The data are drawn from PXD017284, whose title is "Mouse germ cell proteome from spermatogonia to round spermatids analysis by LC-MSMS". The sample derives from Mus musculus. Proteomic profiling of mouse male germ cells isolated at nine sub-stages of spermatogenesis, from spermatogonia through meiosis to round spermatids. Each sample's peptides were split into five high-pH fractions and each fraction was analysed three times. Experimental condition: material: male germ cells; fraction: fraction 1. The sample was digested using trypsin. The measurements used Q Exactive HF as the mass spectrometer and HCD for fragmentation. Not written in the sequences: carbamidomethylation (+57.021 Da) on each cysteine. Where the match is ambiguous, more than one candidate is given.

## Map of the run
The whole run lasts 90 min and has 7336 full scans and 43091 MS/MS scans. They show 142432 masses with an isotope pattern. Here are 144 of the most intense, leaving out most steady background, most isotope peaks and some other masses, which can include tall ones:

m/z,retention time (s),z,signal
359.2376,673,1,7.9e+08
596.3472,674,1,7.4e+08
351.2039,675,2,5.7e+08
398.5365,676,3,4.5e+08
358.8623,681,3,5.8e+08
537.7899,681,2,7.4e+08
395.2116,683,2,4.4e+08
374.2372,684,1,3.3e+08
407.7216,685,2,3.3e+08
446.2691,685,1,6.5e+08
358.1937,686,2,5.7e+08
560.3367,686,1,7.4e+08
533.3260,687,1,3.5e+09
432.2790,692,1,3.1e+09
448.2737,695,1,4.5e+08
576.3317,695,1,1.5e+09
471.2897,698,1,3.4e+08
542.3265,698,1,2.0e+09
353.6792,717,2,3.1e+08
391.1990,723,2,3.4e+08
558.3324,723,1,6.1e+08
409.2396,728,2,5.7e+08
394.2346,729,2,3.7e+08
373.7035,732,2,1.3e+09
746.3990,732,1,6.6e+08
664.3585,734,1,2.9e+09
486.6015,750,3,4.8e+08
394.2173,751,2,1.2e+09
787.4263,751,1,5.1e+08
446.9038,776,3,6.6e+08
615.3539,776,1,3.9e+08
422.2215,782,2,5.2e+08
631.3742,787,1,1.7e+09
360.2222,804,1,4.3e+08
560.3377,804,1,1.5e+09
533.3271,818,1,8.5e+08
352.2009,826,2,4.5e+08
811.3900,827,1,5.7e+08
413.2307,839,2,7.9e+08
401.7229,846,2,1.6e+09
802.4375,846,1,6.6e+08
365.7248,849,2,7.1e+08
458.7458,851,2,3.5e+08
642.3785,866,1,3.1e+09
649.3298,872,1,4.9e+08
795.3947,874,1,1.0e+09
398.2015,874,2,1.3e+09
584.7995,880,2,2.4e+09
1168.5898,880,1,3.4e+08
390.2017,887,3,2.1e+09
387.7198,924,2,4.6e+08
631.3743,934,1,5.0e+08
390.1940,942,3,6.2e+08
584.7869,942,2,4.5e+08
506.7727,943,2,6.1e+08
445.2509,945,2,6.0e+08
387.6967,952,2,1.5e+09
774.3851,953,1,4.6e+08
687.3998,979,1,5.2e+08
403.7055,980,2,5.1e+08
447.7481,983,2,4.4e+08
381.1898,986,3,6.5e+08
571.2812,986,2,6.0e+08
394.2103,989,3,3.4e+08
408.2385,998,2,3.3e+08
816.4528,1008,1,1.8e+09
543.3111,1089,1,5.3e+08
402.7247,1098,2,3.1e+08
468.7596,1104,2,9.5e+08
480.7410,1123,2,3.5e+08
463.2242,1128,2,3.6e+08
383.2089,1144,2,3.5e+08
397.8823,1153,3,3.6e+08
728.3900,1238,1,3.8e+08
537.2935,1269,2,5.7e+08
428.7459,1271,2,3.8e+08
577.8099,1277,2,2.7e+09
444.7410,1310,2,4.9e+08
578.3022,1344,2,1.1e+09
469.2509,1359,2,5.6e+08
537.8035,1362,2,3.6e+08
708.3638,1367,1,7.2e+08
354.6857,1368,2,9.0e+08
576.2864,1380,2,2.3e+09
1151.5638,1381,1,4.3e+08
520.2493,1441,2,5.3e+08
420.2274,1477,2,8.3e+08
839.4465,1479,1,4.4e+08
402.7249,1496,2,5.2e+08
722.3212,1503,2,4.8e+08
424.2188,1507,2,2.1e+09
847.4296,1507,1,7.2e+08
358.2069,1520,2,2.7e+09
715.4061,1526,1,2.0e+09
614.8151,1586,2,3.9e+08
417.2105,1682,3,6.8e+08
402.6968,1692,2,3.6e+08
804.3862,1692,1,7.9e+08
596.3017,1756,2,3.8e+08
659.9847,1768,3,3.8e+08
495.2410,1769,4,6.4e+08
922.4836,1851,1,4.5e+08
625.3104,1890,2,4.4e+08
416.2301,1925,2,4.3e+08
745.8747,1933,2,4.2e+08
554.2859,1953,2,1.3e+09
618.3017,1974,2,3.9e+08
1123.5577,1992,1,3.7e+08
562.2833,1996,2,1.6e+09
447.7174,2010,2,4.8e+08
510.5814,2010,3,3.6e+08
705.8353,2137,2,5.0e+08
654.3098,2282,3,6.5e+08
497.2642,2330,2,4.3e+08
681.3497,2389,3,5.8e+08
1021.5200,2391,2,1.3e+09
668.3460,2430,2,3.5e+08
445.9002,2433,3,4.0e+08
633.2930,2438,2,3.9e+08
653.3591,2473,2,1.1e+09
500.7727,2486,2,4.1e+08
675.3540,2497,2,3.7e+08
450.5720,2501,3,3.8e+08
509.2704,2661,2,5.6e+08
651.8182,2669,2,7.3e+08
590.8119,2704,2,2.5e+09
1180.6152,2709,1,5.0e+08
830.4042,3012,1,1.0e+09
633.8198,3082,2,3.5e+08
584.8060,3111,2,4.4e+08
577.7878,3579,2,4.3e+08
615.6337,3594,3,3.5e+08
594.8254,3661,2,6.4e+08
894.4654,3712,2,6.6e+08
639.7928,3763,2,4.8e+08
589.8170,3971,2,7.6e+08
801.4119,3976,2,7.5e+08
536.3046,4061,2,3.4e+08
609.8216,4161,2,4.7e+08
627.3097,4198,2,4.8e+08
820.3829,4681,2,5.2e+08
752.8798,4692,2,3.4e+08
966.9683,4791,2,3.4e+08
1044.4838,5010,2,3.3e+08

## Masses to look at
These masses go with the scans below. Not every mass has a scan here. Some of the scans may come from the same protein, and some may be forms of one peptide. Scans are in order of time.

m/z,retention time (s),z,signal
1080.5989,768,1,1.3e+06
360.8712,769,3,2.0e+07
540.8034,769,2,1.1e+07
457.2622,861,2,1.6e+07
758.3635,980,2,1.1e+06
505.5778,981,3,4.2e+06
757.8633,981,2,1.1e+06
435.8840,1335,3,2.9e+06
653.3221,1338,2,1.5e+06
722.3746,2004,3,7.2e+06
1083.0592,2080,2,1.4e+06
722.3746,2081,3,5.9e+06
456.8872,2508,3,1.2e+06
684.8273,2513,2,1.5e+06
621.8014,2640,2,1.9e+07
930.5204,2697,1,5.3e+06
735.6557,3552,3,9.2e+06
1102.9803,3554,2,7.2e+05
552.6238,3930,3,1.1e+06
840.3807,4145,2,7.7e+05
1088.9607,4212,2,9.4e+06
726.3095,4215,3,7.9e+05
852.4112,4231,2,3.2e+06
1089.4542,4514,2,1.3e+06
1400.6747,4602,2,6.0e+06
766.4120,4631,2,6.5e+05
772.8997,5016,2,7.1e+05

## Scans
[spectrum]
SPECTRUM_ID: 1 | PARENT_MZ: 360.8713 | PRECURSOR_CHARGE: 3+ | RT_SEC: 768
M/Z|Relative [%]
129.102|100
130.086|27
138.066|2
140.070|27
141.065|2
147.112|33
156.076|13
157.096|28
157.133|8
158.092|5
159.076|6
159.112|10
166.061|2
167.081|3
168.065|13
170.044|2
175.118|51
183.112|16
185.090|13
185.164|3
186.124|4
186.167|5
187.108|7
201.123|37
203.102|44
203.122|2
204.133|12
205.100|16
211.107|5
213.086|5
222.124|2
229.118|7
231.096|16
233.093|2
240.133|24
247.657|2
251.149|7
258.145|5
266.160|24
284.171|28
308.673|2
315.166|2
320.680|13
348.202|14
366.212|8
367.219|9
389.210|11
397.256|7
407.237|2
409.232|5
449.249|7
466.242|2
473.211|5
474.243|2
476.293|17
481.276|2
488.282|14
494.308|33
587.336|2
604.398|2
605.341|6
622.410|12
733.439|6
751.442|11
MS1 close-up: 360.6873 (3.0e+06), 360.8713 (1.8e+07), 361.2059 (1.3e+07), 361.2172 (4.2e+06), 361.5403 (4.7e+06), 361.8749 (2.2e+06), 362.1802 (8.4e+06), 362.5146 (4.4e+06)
Likeliest peptide: TEVEKPLHK
How sure: 0.99
Explained peaks: y1 (147.112), y2 (284.171), y3 (397.256), y4 (494.308), y4^2 (247.657), y5 (622.410), y6 (751.442), b2 (231.096), y1-H2O (129.102), y1-NH3 (130.086), y2-H2O (266.160), y6-H2O (733.439), y6-H2O^2 (367.219), y8-H2O^2 (481.276), b2-H2O (213.086), a2 (203.102), int PLH (348.202)

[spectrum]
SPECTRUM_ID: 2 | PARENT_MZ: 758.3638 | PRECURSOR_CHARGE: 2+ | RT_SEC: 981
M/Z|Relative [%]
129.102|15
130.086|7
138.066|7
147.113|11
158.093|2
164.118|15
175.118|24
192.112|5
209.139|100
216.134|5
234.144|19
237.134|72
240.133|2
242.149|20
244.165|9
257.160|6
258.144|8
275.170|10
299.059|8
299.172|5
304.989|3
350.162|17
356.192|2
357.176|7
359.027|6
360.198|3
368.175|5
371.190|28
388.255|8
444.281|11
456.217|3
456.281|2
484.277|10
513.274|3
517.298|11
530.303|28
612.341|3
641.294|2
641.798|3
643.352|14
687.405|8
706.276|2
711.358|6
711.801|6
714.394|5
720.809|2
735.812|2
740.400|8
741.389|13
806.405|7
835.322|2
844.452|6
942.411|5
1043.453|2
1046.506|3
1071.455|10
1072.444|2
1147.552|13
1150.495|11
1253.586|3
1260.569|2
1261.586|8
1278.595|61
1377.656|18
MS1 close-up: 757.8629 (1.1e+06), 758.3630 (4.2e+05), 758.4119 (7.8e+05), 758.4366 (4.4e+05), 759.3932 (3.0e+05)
Likeliest peptide: HVMTSDRDEPLSK isolated at M+1
How sure: 0.99
Explained peaks: y1 (147.113), y2 (234.144), y4 (444.281), y7 (844.452), y9 (1046.506), y10 (1147.552), y11 (1278.595), y12 (1377.656), b2 (237.134), b3 (368.175), b8 (942.411), b9 (1071.455), b11^2 (641.294), y1-H2O (129.102), y1-NH3 (130.086), y2-H2O (216.134), y11-H2O (1260.569), y11-NH3 (1261.586), b3-H2O (350.162), b10-H2O (1150.495), a2 (209.139), a9 (1043.453), b11^2+i (641.798)

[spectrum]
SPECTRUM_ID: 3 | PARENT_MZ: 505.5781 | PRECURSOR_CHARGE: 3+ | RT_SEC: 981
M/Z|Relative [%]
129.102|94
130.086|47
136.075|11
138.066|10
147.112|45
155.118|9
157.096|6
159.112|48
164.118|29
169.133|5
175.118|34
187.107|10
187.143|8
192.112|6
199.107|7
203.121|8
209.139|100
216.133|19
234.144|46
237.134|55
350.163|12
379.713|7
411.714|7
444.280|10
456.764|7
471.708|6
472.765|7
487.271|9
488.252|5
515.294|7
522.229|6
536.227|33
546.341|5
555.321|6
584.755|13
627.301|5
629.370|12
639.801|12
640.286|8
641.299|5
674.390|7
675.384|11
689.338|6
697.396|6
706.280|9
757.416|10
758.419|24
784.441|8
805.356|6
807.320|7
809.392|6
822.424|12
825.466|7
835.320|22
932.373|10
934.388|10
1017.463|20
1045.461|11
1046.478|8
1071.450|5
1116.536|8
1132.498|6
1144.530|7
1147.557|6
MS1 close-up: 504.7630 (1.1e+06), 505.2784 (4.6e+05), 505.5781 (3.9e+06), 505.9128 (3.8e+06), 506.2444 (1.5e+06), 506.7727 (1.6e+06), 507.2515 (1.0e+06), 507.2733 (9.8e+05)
Likeliest peptide: HVMTSDRDEPLSK
How sure: 0.99
Explained peaks: y1 (147.112), y2 (234.144), y4 (444.280), y10 (1147.557), y11^2 (639.801), y12^2 (689.338), b2 (237.134), b8^2 (471.708), b9 (1071.450), b9^2 (536.227), b10^2 (584.755), b11^2 (641.299), y1-H2O (129.102), y1-NH3 (130.086), y2-H2O (216.133), b3-H2O (350.163), a2 (209.139)

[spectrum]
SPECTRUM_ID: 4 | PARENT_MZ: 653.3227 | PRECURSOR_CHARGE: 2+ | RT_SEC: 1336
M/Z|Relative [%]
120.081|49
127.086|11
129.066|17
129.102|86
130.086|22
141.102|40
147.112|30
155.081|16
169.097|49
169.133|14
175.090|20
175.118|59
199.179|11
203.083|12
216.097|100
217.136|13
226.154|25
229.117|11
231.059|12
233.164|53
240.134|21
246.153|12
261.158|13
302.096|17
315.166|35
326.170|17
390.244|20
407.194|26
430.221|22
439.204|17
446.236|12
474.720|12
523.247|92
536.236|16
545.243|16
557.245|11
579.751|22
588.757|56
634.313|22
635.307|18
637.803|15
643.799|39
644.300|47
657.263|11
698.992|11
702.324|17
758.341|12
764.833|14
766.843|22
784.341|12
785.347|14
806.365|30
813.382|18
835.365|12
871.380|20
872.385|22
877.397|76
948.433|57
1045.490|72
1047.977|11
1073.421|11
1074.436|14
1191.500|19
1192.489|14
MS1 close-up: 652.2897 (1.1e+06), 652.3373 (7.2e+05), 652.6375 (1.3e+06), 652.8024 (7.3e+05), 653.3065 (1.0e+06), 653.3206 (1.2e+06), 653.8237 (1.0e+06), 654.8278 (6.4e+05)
Likeliest peptide: FLPAAGDEN(deam)SKR
How sure: 0.98
Explained peaks: y1 (175.118), y3 (390.244), y5 (634.313), y7 (806.365), y8 (877.397), y8^2 (439.204), y9 (948.433), y9^2 (474.720), y10 (1045.490), y10^2 (523.247), b2 (261.158), a2 (233.164), int PAA (240.134), int GDE (302.096), immonium F (120.081)

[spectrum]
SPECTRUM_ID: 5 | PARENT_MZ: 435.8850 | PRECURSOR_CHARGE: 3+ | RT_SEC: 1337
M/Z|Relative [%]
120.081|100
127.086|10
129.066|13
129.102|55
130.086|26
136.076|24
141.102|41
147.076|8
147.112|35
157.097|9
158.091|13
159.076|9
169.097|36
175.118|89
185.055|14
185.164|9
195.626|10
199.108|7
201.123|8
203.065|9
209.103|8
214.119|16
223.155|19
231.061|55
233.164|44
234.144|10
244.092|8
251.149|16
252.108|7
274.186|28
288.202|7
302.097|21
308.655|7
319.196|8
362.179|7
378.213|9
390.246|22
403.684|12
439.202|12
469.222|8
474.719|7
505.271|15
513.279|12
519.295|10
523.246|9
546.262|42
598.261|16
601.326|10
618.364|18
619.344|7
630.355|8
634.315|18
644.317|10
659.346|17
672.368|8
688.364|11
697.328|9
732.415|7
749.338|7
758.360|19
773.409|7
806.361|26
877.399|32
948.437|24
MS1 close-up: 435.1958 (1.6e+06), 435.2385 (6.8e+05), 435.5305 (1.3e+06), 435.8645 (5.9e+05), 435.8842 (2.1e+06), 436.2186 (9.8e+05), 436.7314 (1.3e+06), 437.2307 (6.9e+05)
The same neutral mass as scan 4, in a different charge state and at about the same time. Shared peaks include scan 4's y3, y5, y7, y8, y8^2, y9, y9^2 and y10^2.
Likeliest peptide: FLPAAGDEN(deam)SKR
How sure: 0.99
Explained peaks: y1 (175.118), y3 (390.246), y3^2 (195.626), y4 (505.271), y5 (634.315), y6 (749.338), y7 (806.361), y7^2 (403.684), y8 (877.399), y8^2 (439.202), y9 (948.437), y9^2 (474.719), y10^2 (523.246), y1-NH3 (158.091), y5-H2O^2 (308.655), a2 (233.164), int AGD (244.092), int GDE (302.097), immonium F (120.081)

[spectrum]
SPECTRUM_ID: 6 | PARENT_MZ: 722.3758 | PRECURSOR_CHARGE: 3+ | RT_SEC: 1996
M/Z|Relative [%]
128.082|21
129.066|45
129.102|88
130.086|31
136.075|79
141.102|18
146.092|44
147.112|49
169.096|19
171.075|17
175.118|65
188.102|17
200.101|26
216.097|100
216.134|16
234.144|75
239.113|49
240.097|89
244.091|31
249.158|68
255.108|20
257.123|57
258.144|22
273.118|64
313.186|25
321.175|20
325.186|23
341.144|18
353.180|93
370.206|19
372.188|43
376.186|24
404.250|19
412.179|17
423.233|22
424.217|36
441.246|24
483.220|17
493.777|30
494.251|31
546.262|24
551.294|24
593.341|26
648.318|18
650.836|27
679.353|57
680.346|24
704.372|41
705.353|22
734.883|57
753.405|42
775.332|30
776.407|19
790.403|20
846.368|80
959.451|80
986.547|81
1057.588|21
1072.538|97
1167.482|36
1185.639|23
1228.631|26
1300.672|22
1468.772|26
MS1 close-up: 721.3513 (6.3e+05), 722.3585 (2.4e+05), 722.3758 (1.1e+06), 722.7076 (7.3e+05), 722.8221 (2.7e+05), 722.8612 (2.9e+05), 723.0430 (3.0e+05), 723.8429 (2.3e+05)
Likeliest peptide: QQLAQQPAN(deam)GAAPLKEDAVSK
How sure: 0.99
Explained peaks: y1 (147.112), y2 (234.144), y4 (404.250), y6 (648.318), y7 (776.407), y9 (986.547), y9^2 (493.777), y10 (1057.588), y12 (1185.639), y13 (1300.672), y13^2 (650.836), y15 (1468.772), y15^2 (734.883), b2 (257.123), b3 (370.206), b4 (441.246), y1-H2O (129.102), y1-NH3 (130.086), y2-H2O (216.134), y16-NH3^2 (790.403), b2-H2O (239.113), b2-NH3 (240.097), b3-NH3 (353.180), b4-H2O (423.233), b4-NH3 (424.217), b5-H2O (551.294), b6-H2O (679.353), int GA (129.066), int PA-CO (141.102), int PA (169.096), int AQ (200.101), int AN(deam)G (244.091), int KE (258.144), int QLA (313.186), int PAN(deam)G (341.144), int QPAN(deam) (412.179), int PAN(deam)GAA (483.220)

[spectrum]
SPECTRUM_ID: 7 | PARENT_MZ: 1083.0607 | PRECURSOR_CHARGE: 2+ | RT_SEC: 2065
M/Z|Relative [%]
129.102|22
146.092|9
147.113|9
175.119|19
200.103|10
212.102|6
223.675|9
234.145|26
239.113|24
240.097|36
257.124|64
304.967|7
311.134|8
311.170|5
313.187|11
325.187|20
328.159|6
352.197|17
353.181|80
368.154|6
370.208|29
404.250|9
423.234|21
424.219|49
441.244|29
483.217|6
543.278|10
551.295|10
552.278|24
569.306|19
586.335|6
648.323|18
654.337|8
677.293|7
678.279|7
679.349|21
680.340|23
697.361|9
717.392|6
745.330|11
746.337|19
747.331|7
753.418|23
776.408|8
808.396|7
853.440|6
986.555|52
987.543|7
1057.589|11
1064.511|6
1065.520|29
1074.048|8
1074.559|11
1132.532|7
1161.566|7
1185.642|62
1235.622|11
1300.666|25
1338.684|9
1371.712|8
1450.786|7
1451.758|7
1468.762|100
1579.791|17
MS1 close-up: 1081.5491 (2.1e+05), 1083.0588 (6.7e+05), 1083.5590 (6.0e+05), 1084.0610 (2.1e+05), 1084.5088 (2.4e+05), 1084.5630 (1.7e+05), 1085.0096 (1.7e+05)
The same neutral mass as scan 6, in a different charge state. Recurring here: scan 6's y4, y6, y7, y9, y10, y12, y13 and y15.
Likeliest peptide: QQLAQQPAN(deam)GAAPLKEDAVSK
How sure: 0.99
Explained peaks: y1 (147.113), y2 (234.145), y4 (404.250), y6 (648.323), y7 (776.408), y9 (986.555), y10 (1057.589), y12 (1185.642), y13 (1300.666), y14 (1371.712), y15 (1468.762), b2 (257.124), b3 (370.208), b4 (441.244), b5 (569.306), b6 (697.361), y1-H2O (129.102), y16-NH3 (1579.791), b2-H2O (239.113), b2-NH3 (240.097), b3-H2O (352.197), b3-NH3 (353.181), b4-H2O (423.234), b4-NH3 (424.219), b5-H2O (551.295), b5-NH3 (552.278), b6-H2O (679.349), b6-NH3 (680.340), b12-H2O (1161.566), precursor-H2O^2 (1074.048), precursor-NH3^2 (1074.559), int AQ (200.103), int QLA (313.187), int AQQ (328.159), int PAN(deam)GAA (483.217)

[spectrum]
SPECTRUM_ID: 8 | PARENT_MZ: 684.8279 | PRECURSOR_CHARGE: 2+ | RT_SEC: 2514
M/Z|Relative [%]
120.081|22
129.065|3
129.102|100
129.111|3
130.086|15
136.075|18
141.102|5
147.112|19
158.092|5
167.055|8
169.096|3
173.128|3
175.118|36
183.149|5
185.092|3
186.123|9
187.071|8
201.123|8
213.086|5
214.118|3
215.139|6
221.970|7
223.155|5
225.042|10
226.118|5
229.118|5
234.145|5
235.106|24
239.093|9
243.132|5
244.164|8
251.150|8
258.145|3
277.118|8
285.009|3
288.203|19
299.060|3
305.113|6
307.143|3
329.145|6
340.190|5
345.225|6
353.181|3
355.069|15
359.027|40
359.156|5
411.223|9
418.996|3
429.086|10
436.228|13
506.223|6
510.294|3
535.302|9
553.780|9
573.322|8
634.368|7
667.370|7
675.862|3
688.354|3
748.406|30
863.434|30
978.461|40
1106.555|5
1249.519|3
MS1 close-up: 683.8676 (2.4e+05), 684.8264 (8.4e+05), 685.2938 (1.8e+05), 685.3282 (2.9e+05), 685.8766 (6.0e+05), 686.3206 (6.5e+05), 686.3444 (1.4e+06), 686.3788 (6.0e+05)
Likeliest peptide: DFKDN(deam)NVVFNR
How sure: 0.98
Explained peaks: y1 (175.118), y3 (436.228), y4 (535.302), y5 (634.368), y6 (748.406), y7 (863.434), y8 (978.461), y9 (1106.555), y9^2 (553.780), b4 (506.223), y1-NH3 (158.092), a2 (235.106), int N(deam)NV (329.145), int KDN(deam) (359.156), immonium F (120.081)

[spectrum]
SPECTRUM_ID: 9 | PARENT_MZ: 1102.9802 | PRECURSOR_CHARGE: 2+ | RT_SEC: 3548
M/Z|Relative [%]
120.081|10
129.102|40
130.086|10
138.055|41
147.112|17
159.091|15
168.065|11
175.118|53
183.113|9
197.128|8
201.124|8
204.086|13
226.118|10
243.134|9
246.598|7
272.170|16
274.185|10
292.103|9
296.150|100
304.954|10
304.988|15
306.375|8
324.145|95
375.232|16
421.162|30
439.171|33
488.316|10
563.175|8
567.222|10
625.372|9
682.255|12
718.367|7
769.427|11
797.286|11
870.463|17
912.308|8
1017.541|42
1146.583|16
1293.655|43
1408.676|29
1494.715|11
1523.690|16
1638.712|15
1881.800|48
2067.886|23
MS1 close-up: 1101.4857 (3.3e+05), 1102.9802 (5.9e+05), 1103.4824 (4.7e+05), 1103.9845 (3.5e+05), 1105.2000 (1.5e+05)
Likeliest peptide: HWDQDDDFEFTGSHLTVR
How sure: 0.99
Explained peaks: y1 (175.118), y2 (274.185), y3 (375.232), y4 (488.316), y5 (625.372), y7 (769.427), y8 (870.463), y9 (1017.541), y10 (1146.583), y11 (1293.655), y12 (1408.676), y13 (1523.690), y14 (1638.712), y16 (1881.800), y17 (2067.886), b2 (324.145), b3 (439.171), b4 (567.222), b5 (682.255), b6 (797.286), b7 (912.308), b3-H2O (421.162), a2 (296.150), int TV-H2O (183.113), int TV (201.124), immonium F (120.081), immonium W (159.091)

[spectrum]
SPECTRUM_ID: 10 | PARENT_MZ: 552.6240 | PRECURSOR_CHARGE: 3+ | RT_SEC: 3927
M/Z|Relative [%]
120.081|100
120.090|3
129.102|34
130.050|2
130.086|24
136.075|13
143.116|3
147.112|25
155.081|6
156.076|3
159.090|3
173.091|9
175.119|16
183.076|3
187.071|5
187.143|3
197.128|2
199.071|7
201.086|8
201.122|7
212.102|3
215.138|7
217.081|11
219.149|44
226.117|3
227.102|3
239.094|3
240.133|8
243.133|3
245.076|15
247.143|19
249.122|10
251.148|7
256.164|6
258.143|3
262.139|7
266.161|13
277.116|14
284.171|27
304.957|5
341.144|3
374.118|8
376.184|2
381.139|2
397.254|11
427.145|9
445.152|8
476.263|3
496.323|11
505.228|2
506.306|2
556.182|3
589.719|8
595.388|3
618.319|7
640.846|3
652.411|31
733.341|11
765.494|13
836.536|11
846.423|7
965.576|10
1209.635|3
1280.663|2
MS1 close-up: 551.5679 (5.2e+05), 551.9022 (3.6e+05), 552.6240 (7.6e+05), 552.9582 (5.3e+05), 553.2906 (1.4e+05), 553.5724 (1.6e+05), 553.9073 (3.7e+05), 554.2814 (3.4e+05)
Likeliest peptide: VFEAN(deam)EEALGVVLHK
How sure: 0.95
Explained peaks: y1 (147.112), y2 (284.171), y3 (397.254), y4 (496.323), y5 (595.388), y6 (652.411), y7 (765.494), y8 (836.536), y9 (965.576), y11 (1209.635), y12 (1280.663), y12^2 (640.846), b2 (247.143), b3 (376.184), y1-H2O (129.102), y1-NH3 (130.086), y2-H2O (266.161), a2 (219.149), int EA-CO (173.091), int EA-H2O (183.076), int AN(deam) (187.071), int EA (201.086), int N(deam)E-CO (217.081), int N(deam)E (245.076), int FE-CO (249.122), int LH (251.148), int GVV (256.164), int FE (277.116), int N(deam)EE (374.118), int EAN(deam)E (445.152), immonium F (120.081)

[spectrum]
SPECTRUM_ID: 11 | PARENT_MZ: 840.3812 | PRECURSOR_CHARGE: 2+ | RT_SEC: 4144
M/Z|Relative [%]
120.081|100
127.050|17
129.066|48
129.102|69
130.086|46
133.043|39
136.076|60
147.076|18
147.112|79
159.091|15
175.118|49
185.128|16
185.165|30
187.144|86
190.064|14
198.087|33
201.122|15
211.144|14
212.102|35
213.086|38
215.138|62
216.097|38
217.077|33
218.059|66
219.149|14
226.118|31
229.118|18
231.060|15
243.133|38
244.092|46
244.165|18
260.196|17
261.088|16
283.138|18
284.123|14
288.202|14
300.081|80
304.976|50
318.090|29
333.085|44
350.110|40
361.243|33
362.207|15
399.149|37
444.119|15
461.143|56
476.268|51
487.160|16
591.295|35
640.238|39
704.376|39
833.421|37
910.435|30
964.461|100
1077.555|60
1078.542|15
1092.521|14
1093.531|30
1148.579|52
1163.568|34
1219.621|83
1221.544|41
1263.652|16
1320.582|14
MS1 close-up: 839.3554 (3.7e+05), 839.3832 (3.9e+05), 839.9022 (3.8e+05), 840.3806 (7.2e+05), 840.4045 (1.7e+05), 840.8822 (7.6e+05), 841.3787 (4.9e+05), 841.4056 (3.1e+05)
Likeliest peptide: CGN(deam)QAAIMELDDTLK
How sure: 0.99
Explained peaks: y1 (147.112), y2 (260.196), y3 (361.243), y4 (476.268), y5 (591.295), y6 (704.376), y7 (833.421), y8 (964.461), y9 (1077.555), y10 (1148.579), y11 (1219.621), b2 (218.059), b3 (333.085), b4 (461.143), y1-H2O (129.102), y1-NH3 (130.086), b4-NH3 (444.119), a1 (133.043), a2 (190.064)

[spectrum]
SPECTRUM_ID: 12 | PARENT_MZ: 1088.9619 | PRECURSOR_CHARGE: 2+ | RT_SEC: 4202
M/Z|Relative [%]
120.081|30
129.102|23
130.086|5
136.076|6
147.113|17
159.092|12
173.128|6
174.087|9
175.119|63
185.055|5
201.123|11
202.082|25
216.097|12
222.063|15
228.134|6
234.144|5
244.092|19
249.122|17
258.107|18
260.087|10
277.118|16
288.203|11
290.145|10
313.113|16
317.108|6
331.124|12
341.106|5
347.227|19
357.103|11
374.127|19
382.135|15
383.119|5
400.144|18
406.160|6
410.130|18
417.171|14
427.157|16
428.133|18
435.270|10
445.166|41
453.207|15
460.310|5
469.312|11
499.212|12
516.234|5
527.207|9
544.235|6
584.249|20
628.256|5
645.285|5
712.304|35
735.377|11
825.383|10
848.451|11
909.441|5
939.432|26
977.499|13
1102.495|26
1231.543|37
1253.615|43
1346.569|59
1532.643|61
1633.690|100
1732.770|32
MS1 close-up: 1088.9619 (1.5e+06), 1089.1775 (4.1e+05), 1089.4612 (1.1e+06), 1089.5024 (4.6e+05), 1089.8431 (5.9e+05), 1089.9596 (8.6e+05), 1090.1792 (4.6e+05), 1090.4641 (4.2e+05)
Likeliest peptide: NSDGAVTWDEYNIQMYDR
How sure: 0.99
Explained peaks: y1 (175.119), y2 (290.145), y3 (453.207), y4 (584.249), y5 (712.304), y6 (825.383), y7 (939.432), y8 (1102.495), y9 (1231.543), y10 (1346.569), y11 (1532.643), y12 (1633.690), y13 (1732.770), b2 (202.082), b3 (317.108), b4 (374.127), b5 (445.166), b6 (544.235), b7 (645.285), b2-NH3 (185.055), b4-NH3 (357.103), b5-H2O (427.157), b6-NH3 (527.207), b7-NH3 (628.256), a2 (174.087), a5 (417.171), int VT-CO (173.128), int VT (201.123), int NI (228.134), int DGA (244.092), int SDG (260.087), int SDGA (331.124), immonium Y (136.076), immonium W (159.092)

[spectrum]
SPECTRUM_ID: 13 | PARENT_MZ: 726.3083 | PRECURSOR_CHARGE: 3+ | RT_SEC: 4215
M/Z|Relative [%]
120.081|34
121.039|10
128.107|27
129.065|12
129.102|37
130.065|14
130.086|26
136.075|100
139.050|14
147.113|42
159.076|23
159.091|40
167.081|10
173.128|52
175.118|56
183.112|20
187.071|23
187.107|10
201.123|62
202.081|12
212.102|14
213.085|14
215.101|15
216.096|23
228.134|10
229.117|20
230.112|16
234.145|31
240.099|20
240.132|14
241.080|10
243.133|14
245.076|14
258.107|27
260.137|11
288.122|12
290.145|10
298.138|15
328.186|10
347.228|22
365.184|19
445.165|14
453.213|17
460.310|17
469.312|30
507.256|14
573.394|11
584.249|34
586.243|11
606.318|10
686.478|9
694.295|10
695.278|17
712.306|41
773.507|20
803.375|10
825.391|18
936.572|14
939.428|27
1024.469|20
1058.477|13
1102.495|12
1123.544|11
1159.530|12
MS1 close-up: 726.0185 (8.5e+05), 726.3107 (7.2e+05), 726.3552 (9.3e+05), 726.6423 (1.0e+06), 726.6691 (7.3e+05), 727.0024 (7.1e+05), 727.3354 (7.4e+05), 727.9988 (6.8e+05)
The same neutral mass as scan 12, at another charge and at about the same time. Recurring here: that scan's y1, y2, y3, y4, y5, y6, y7 and y8.
Likeliest peptide: NSDGAVTWDEYNIQMYDR
How sure: 0.99
Explained peaks: y1 (175.118), y2 (290.145), y3 (453.213), y4 (584.249), y5 (712.306), y6 (825.391), y7 (939.428), y8 (1102.495), b2 (202.081), b5 (445.165), y5-H2O (694.295), y5-NH3 (695.278), int GAV (228.134), immonium Y (136.075), immonium W (159.091)

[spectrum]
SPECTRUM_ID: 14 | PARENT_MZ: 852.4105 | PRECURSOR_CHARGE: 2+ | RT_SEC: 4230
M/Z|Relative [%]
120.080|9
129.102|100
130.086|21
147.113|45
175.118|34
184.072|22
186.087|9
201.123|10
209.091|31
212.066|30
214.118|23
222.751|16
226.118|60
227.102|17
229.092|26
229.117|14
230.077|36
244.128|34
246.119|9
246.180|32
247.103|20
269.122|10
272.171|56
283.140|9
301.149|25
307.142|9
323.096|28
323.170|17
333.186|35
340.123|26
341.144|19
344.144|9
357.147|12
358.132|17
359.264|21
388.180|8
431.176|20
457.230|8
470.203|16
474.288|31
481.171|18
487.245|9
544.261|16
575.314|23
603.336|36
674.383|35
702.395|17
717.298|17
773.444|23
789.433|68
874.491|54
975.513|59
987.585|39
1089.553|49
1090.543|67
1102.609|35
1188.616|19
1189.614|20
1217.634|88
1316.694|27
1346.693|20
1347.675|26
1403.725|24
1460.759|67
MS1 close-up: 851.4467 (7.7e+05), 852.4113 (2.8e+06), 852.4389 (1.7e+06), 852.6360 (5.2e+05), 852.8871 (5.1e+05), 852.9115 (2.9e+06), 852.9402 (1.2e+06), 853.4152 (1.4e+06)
Likeliest peptide: NNQGTVN(deam)WSVEDIVK
How sure: 0.35
Alternative assignments: NN(deam)QGTVNWSVEDIVK, 0.30; N(deam)NQGTVNWSVEDIVK, 0.25
Same sequence; the site is what is uncertain.
Explained peaks for the first candidate: y1 (147.113), y2 (246.180), y3 (359.264), y4 (474.288), y5 (603.336), y6 (702.395), y7 (789.433), y8 (975.513), y9 (1090.543), y10 (1189.614), y12 (1347.675), b2 (229.092), b3 (357.147), y1-H2O (129.102), y1-NH3 (130.086), b2-NH3 (212.066), b3-NH3 (340.123), int VED (344.144), int SVED (431.176), int VEDI (457.230)

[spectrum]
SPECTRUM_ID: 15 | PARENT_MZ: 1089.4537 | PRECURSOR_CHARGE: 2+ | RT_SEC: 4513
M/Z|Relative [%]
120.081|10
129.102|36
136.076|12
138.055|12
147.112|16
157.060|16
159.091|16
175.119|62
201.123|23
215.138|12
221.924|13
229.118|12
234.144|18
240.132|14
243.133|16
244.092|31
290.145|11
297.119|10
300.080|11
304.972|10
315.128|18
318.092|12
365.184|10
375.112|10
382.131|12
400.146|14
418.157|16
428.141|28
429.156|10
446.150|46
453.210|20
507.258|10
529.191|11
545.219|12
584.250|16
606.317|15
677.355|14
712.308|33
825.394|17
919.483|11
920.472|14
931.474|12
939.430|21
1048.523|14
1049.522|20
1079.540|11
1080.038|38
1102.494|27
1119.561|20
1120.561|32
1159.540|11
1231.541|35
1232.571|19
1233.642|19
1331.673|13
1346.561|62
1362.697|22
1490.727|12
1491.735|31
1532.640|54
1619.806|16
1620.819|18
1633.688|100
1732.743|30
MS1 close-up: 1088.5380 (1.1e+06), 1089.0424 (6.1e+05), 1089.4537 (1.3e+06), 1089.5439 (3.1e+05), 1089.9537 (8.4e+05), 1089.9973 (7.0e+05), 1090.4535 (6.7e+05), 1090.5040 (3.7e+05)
Compared with scan 12, the neutral mass is about 0.98 Da heavier. Shared peaks include scan 12's y6, y7, y8, y9, y10, y11, y12 and y13. Moved by the same mass: that scan's b3 to 318.092, b4 to 375.112, b5 to 446.150, b6 to 545.219.
Likeliest peptide: N(deam)SDGAVTWDEYNIQMYDR
How sure: 0.98
Explained peaks: y1 (175.119), y2 (290.145), y3 (453.210), y4 (584.250), y5 (712.308), y6 (825.394), y7 (939.430), y8 (1102.494), y9 (1231.541), y10 (1346.561), y11 (1532.640), y12 (1633.688), y13 (1732.743), b3 (318.092), b4 (375.112), b5 (446.150), b6 (545.219), b3-H2O (300.080), b5-H2O (428.141), a5 (418.157), int VT (201.123), int DGA (244.092), immonium Y (136.076), immonium W (159.091)

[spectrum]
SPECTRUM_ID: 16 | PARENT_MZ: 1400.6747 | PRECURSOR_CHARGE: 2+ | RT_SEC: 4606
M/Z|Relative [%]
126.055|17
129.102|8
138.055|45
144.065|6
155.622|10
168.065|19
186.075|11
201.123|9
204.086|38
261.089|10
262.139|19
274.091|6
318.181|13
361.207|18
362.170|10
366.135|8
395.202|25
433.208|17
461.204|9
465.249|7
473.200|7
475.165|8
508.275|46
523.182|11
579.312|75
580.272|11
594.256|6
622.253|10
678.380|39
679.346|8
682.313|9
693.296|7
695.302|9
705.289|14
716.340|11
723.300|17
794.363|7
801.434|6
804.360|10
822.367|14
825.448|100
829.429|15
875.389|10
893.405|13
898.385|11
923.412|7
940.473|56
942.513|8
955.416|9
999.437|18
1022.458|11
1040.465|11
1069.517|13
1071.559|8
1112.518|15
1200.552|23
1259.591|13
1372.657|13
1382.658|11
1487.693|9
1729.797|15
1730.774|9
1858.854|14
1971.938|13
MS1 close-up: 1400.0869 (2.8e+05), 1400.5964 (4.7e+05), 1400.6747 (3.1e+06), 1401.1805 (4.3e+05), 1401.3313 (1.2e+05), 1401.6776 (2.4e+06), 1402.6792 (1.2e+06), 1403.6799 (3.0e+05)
Likeliest peptide: KLSEEEILENQDLFLTSEATDYGR
How sure: 0.99
Explained peaks: y3 (395.202), y6 (682.313), y8 (898.385), y9 (999.437), y10 (1112.518), y11 (1259.591), y12 (1372.657), y13 (1487.693), y15 (1729.797), y16 (1858.854), y17 (1971.938), b6 (716.340), b7 (829.429), b8 (942.513), b9 (1071.559), y5-NH3 (594.256), a7 (801.434)

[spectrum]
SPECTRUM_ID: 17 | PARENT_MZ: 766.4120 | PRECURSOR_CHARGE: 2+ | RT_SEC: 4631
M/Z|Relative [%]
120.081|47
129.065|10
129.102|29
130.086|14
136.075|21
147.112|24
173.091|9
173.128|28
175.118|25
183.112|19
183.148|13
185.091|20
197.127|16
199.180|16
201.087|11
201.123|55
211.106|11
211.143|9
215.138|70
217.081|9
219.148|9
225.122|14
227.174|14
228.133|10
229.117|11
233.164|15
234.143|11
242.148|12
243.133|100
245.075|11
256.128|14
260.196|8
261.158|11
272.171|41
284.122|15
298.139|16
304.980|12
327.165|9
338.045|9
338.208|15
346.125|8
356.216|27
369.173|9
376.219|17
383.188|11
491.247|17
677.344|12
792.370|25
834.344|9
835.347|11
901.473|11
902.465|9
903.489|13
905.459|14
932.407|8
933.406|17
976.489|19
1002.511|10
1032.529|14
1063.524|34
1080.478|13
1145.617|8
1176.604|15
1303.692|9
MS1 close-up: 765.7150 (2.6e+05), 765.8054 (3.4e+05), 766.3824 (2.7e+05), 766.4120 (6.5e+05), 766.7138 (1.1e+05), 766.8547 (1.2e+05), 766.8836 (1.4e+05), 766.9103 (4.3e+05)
Likeliest peptide: ELLLSAIDSVN(deam)AASK
How sure: 0.99
Explained peaks: y1 (147.112), y2 (234.143), y4 (376.219), y5 (491.247), y7 (677.344), y8 (792.370), y9 (905.459), y10 (976.489), y11 (1063.524), y12 (1176.604), b2 (243.133), b3 (356.216), y1-H2O (129.102), y1-NH3 (130.086), b2-H2O (225.122), b3-H2O (338.208), a2 (215.138)

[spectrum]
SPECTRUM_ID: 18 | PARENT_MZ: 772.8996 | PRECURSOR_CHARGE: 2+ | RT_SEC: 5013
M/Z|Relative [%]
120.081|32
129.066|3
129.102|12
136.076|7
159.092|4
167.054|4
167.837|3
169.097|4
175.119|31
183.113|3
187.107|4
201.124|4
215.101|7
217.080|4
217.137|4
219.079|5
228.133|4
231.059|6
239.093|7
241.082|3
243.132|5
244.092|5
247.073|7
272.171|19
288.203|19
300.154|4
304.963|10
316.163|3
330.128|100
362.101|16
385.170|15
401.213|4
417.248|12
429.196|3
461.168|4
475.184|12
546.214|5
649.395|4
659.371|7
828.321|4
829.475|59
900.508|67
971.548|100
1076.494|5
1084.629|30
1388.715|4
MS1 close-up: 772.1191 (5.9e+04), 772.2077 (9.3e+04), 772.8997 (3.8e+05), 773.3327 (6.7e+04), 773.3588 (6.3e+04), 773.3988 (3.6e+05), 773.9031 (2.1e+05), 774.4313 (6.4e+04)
Likeliest peptide: VDDMLAAGLLEELR
How sure: 0.99
Explained peaks: y1 (175.119), y2 (288.203), y3 (417.248), y5 (659.371), y7 (829.475), y8 (900.508), y9 (971.548), y10 (1084.629), b2 (215.101), b3 (330.128), b4 (461.168), a2 (187.107), int AG (129.066), int DM-CO (219.079), int DD (231.059), int LE (243.132), int DM (247.073), int DDM (362.101), int DDML (475.184)

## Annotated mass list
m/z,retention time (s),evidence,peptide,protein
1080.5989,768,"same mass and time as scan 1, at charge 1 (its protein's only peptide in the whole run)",TEVEKPLHK,Dxo (rests on one peptide)
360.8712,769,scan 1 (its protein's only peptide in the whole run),TEVEKPLHK,Dxo (rests on one peptide)
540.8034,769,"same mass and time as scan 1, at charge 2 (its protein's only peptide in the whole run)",TEVEKPLHK,Dxo (rests on one peptide)
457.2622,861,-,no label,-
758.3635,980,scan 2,HVMTSDRDEPLSK isolated at M+1,Angel2
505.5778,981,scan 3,HVMTSDRDEPLSK,Angel2
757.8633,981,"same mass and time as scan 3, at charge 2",HVMTSDRDEPLSK,Angel2
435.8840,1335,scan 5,FLPAAGDEN(deam)SKR,Nop2
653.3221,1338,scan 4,FLPAAGDEN(deam)SKR,Nop2
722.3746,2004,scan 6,QQLAQQPAN(deam)GAAPLKEDAVSK,Nop2
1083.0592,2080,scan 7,QQLAQQPAN(deam)GAAPLKEDAVSK,Nop2
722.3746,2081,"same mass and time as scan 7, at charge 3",QQLAQQPAN(deam)GAAPLKEDAVSK,Nop2
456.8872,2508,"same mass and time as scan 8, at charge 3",DFKDN(deam)NVVFNR,Timm44
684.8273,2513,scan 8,DFKDN(deam)NVVFNR,Timm44
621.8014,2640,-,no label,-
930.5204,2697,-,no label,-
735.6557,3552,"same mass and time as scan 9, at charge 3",HWDQDDDFEFTGSHLTVR,Kdm1a
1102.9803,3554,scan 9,HWDQDDDFEFTGSHLTVR,Kdm1a
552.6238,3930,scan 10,VFEAN(deam)EEALGVVLHK,Timm44
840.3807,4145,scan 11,CGN(deam)QAAIMELDDTLK,Ppp2ca (or a close relative)
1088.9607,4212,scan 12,NSDGAVTWDEYNIQMYDR,Rcn2
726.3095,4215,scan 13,NSDGAVTWDEYNIQMYDR,Rcn2
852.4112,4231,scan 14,NNQGTVN(deam)WSVEDIVK (site uncertain),Kpna2
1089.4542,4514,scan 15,N(deam)SDGAVTWDEYNIQMYDR,Rcn2
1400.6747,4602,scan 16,KLSEEEILENQDLFLTSEATDYGR,Rcn2
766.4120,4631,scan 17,ELLLSAIDSVN(deam)AASK,Nop2
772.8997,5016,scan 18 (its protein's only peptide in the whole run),VDDMLAAGLLEELR,Trit1 (rests on one peptide)

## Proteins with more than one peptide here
- Scans 4, 5, 6, 7 and 17: 3 peptides of 28S rRNA (cytosine-C(5))-methyltransferase (Nop2, Q922K7). These scans cover residues 32-43, 478-492 and 739-759 of its 793 residues.
- Scans 8 and 10: 2 peptides of Mitochondrial import inner membrane translocase subunit TIM44 (Timm44, O35857). These scans cover residues 223-237 and 247-257 of its 452 residues.
- Scans 12, 13, 15 and 16: 2 peptides of Reticulocalbin-2 (Rcn2, Q8BP92). These scans cover residues 115-132 and 285-308 of its 320 residues.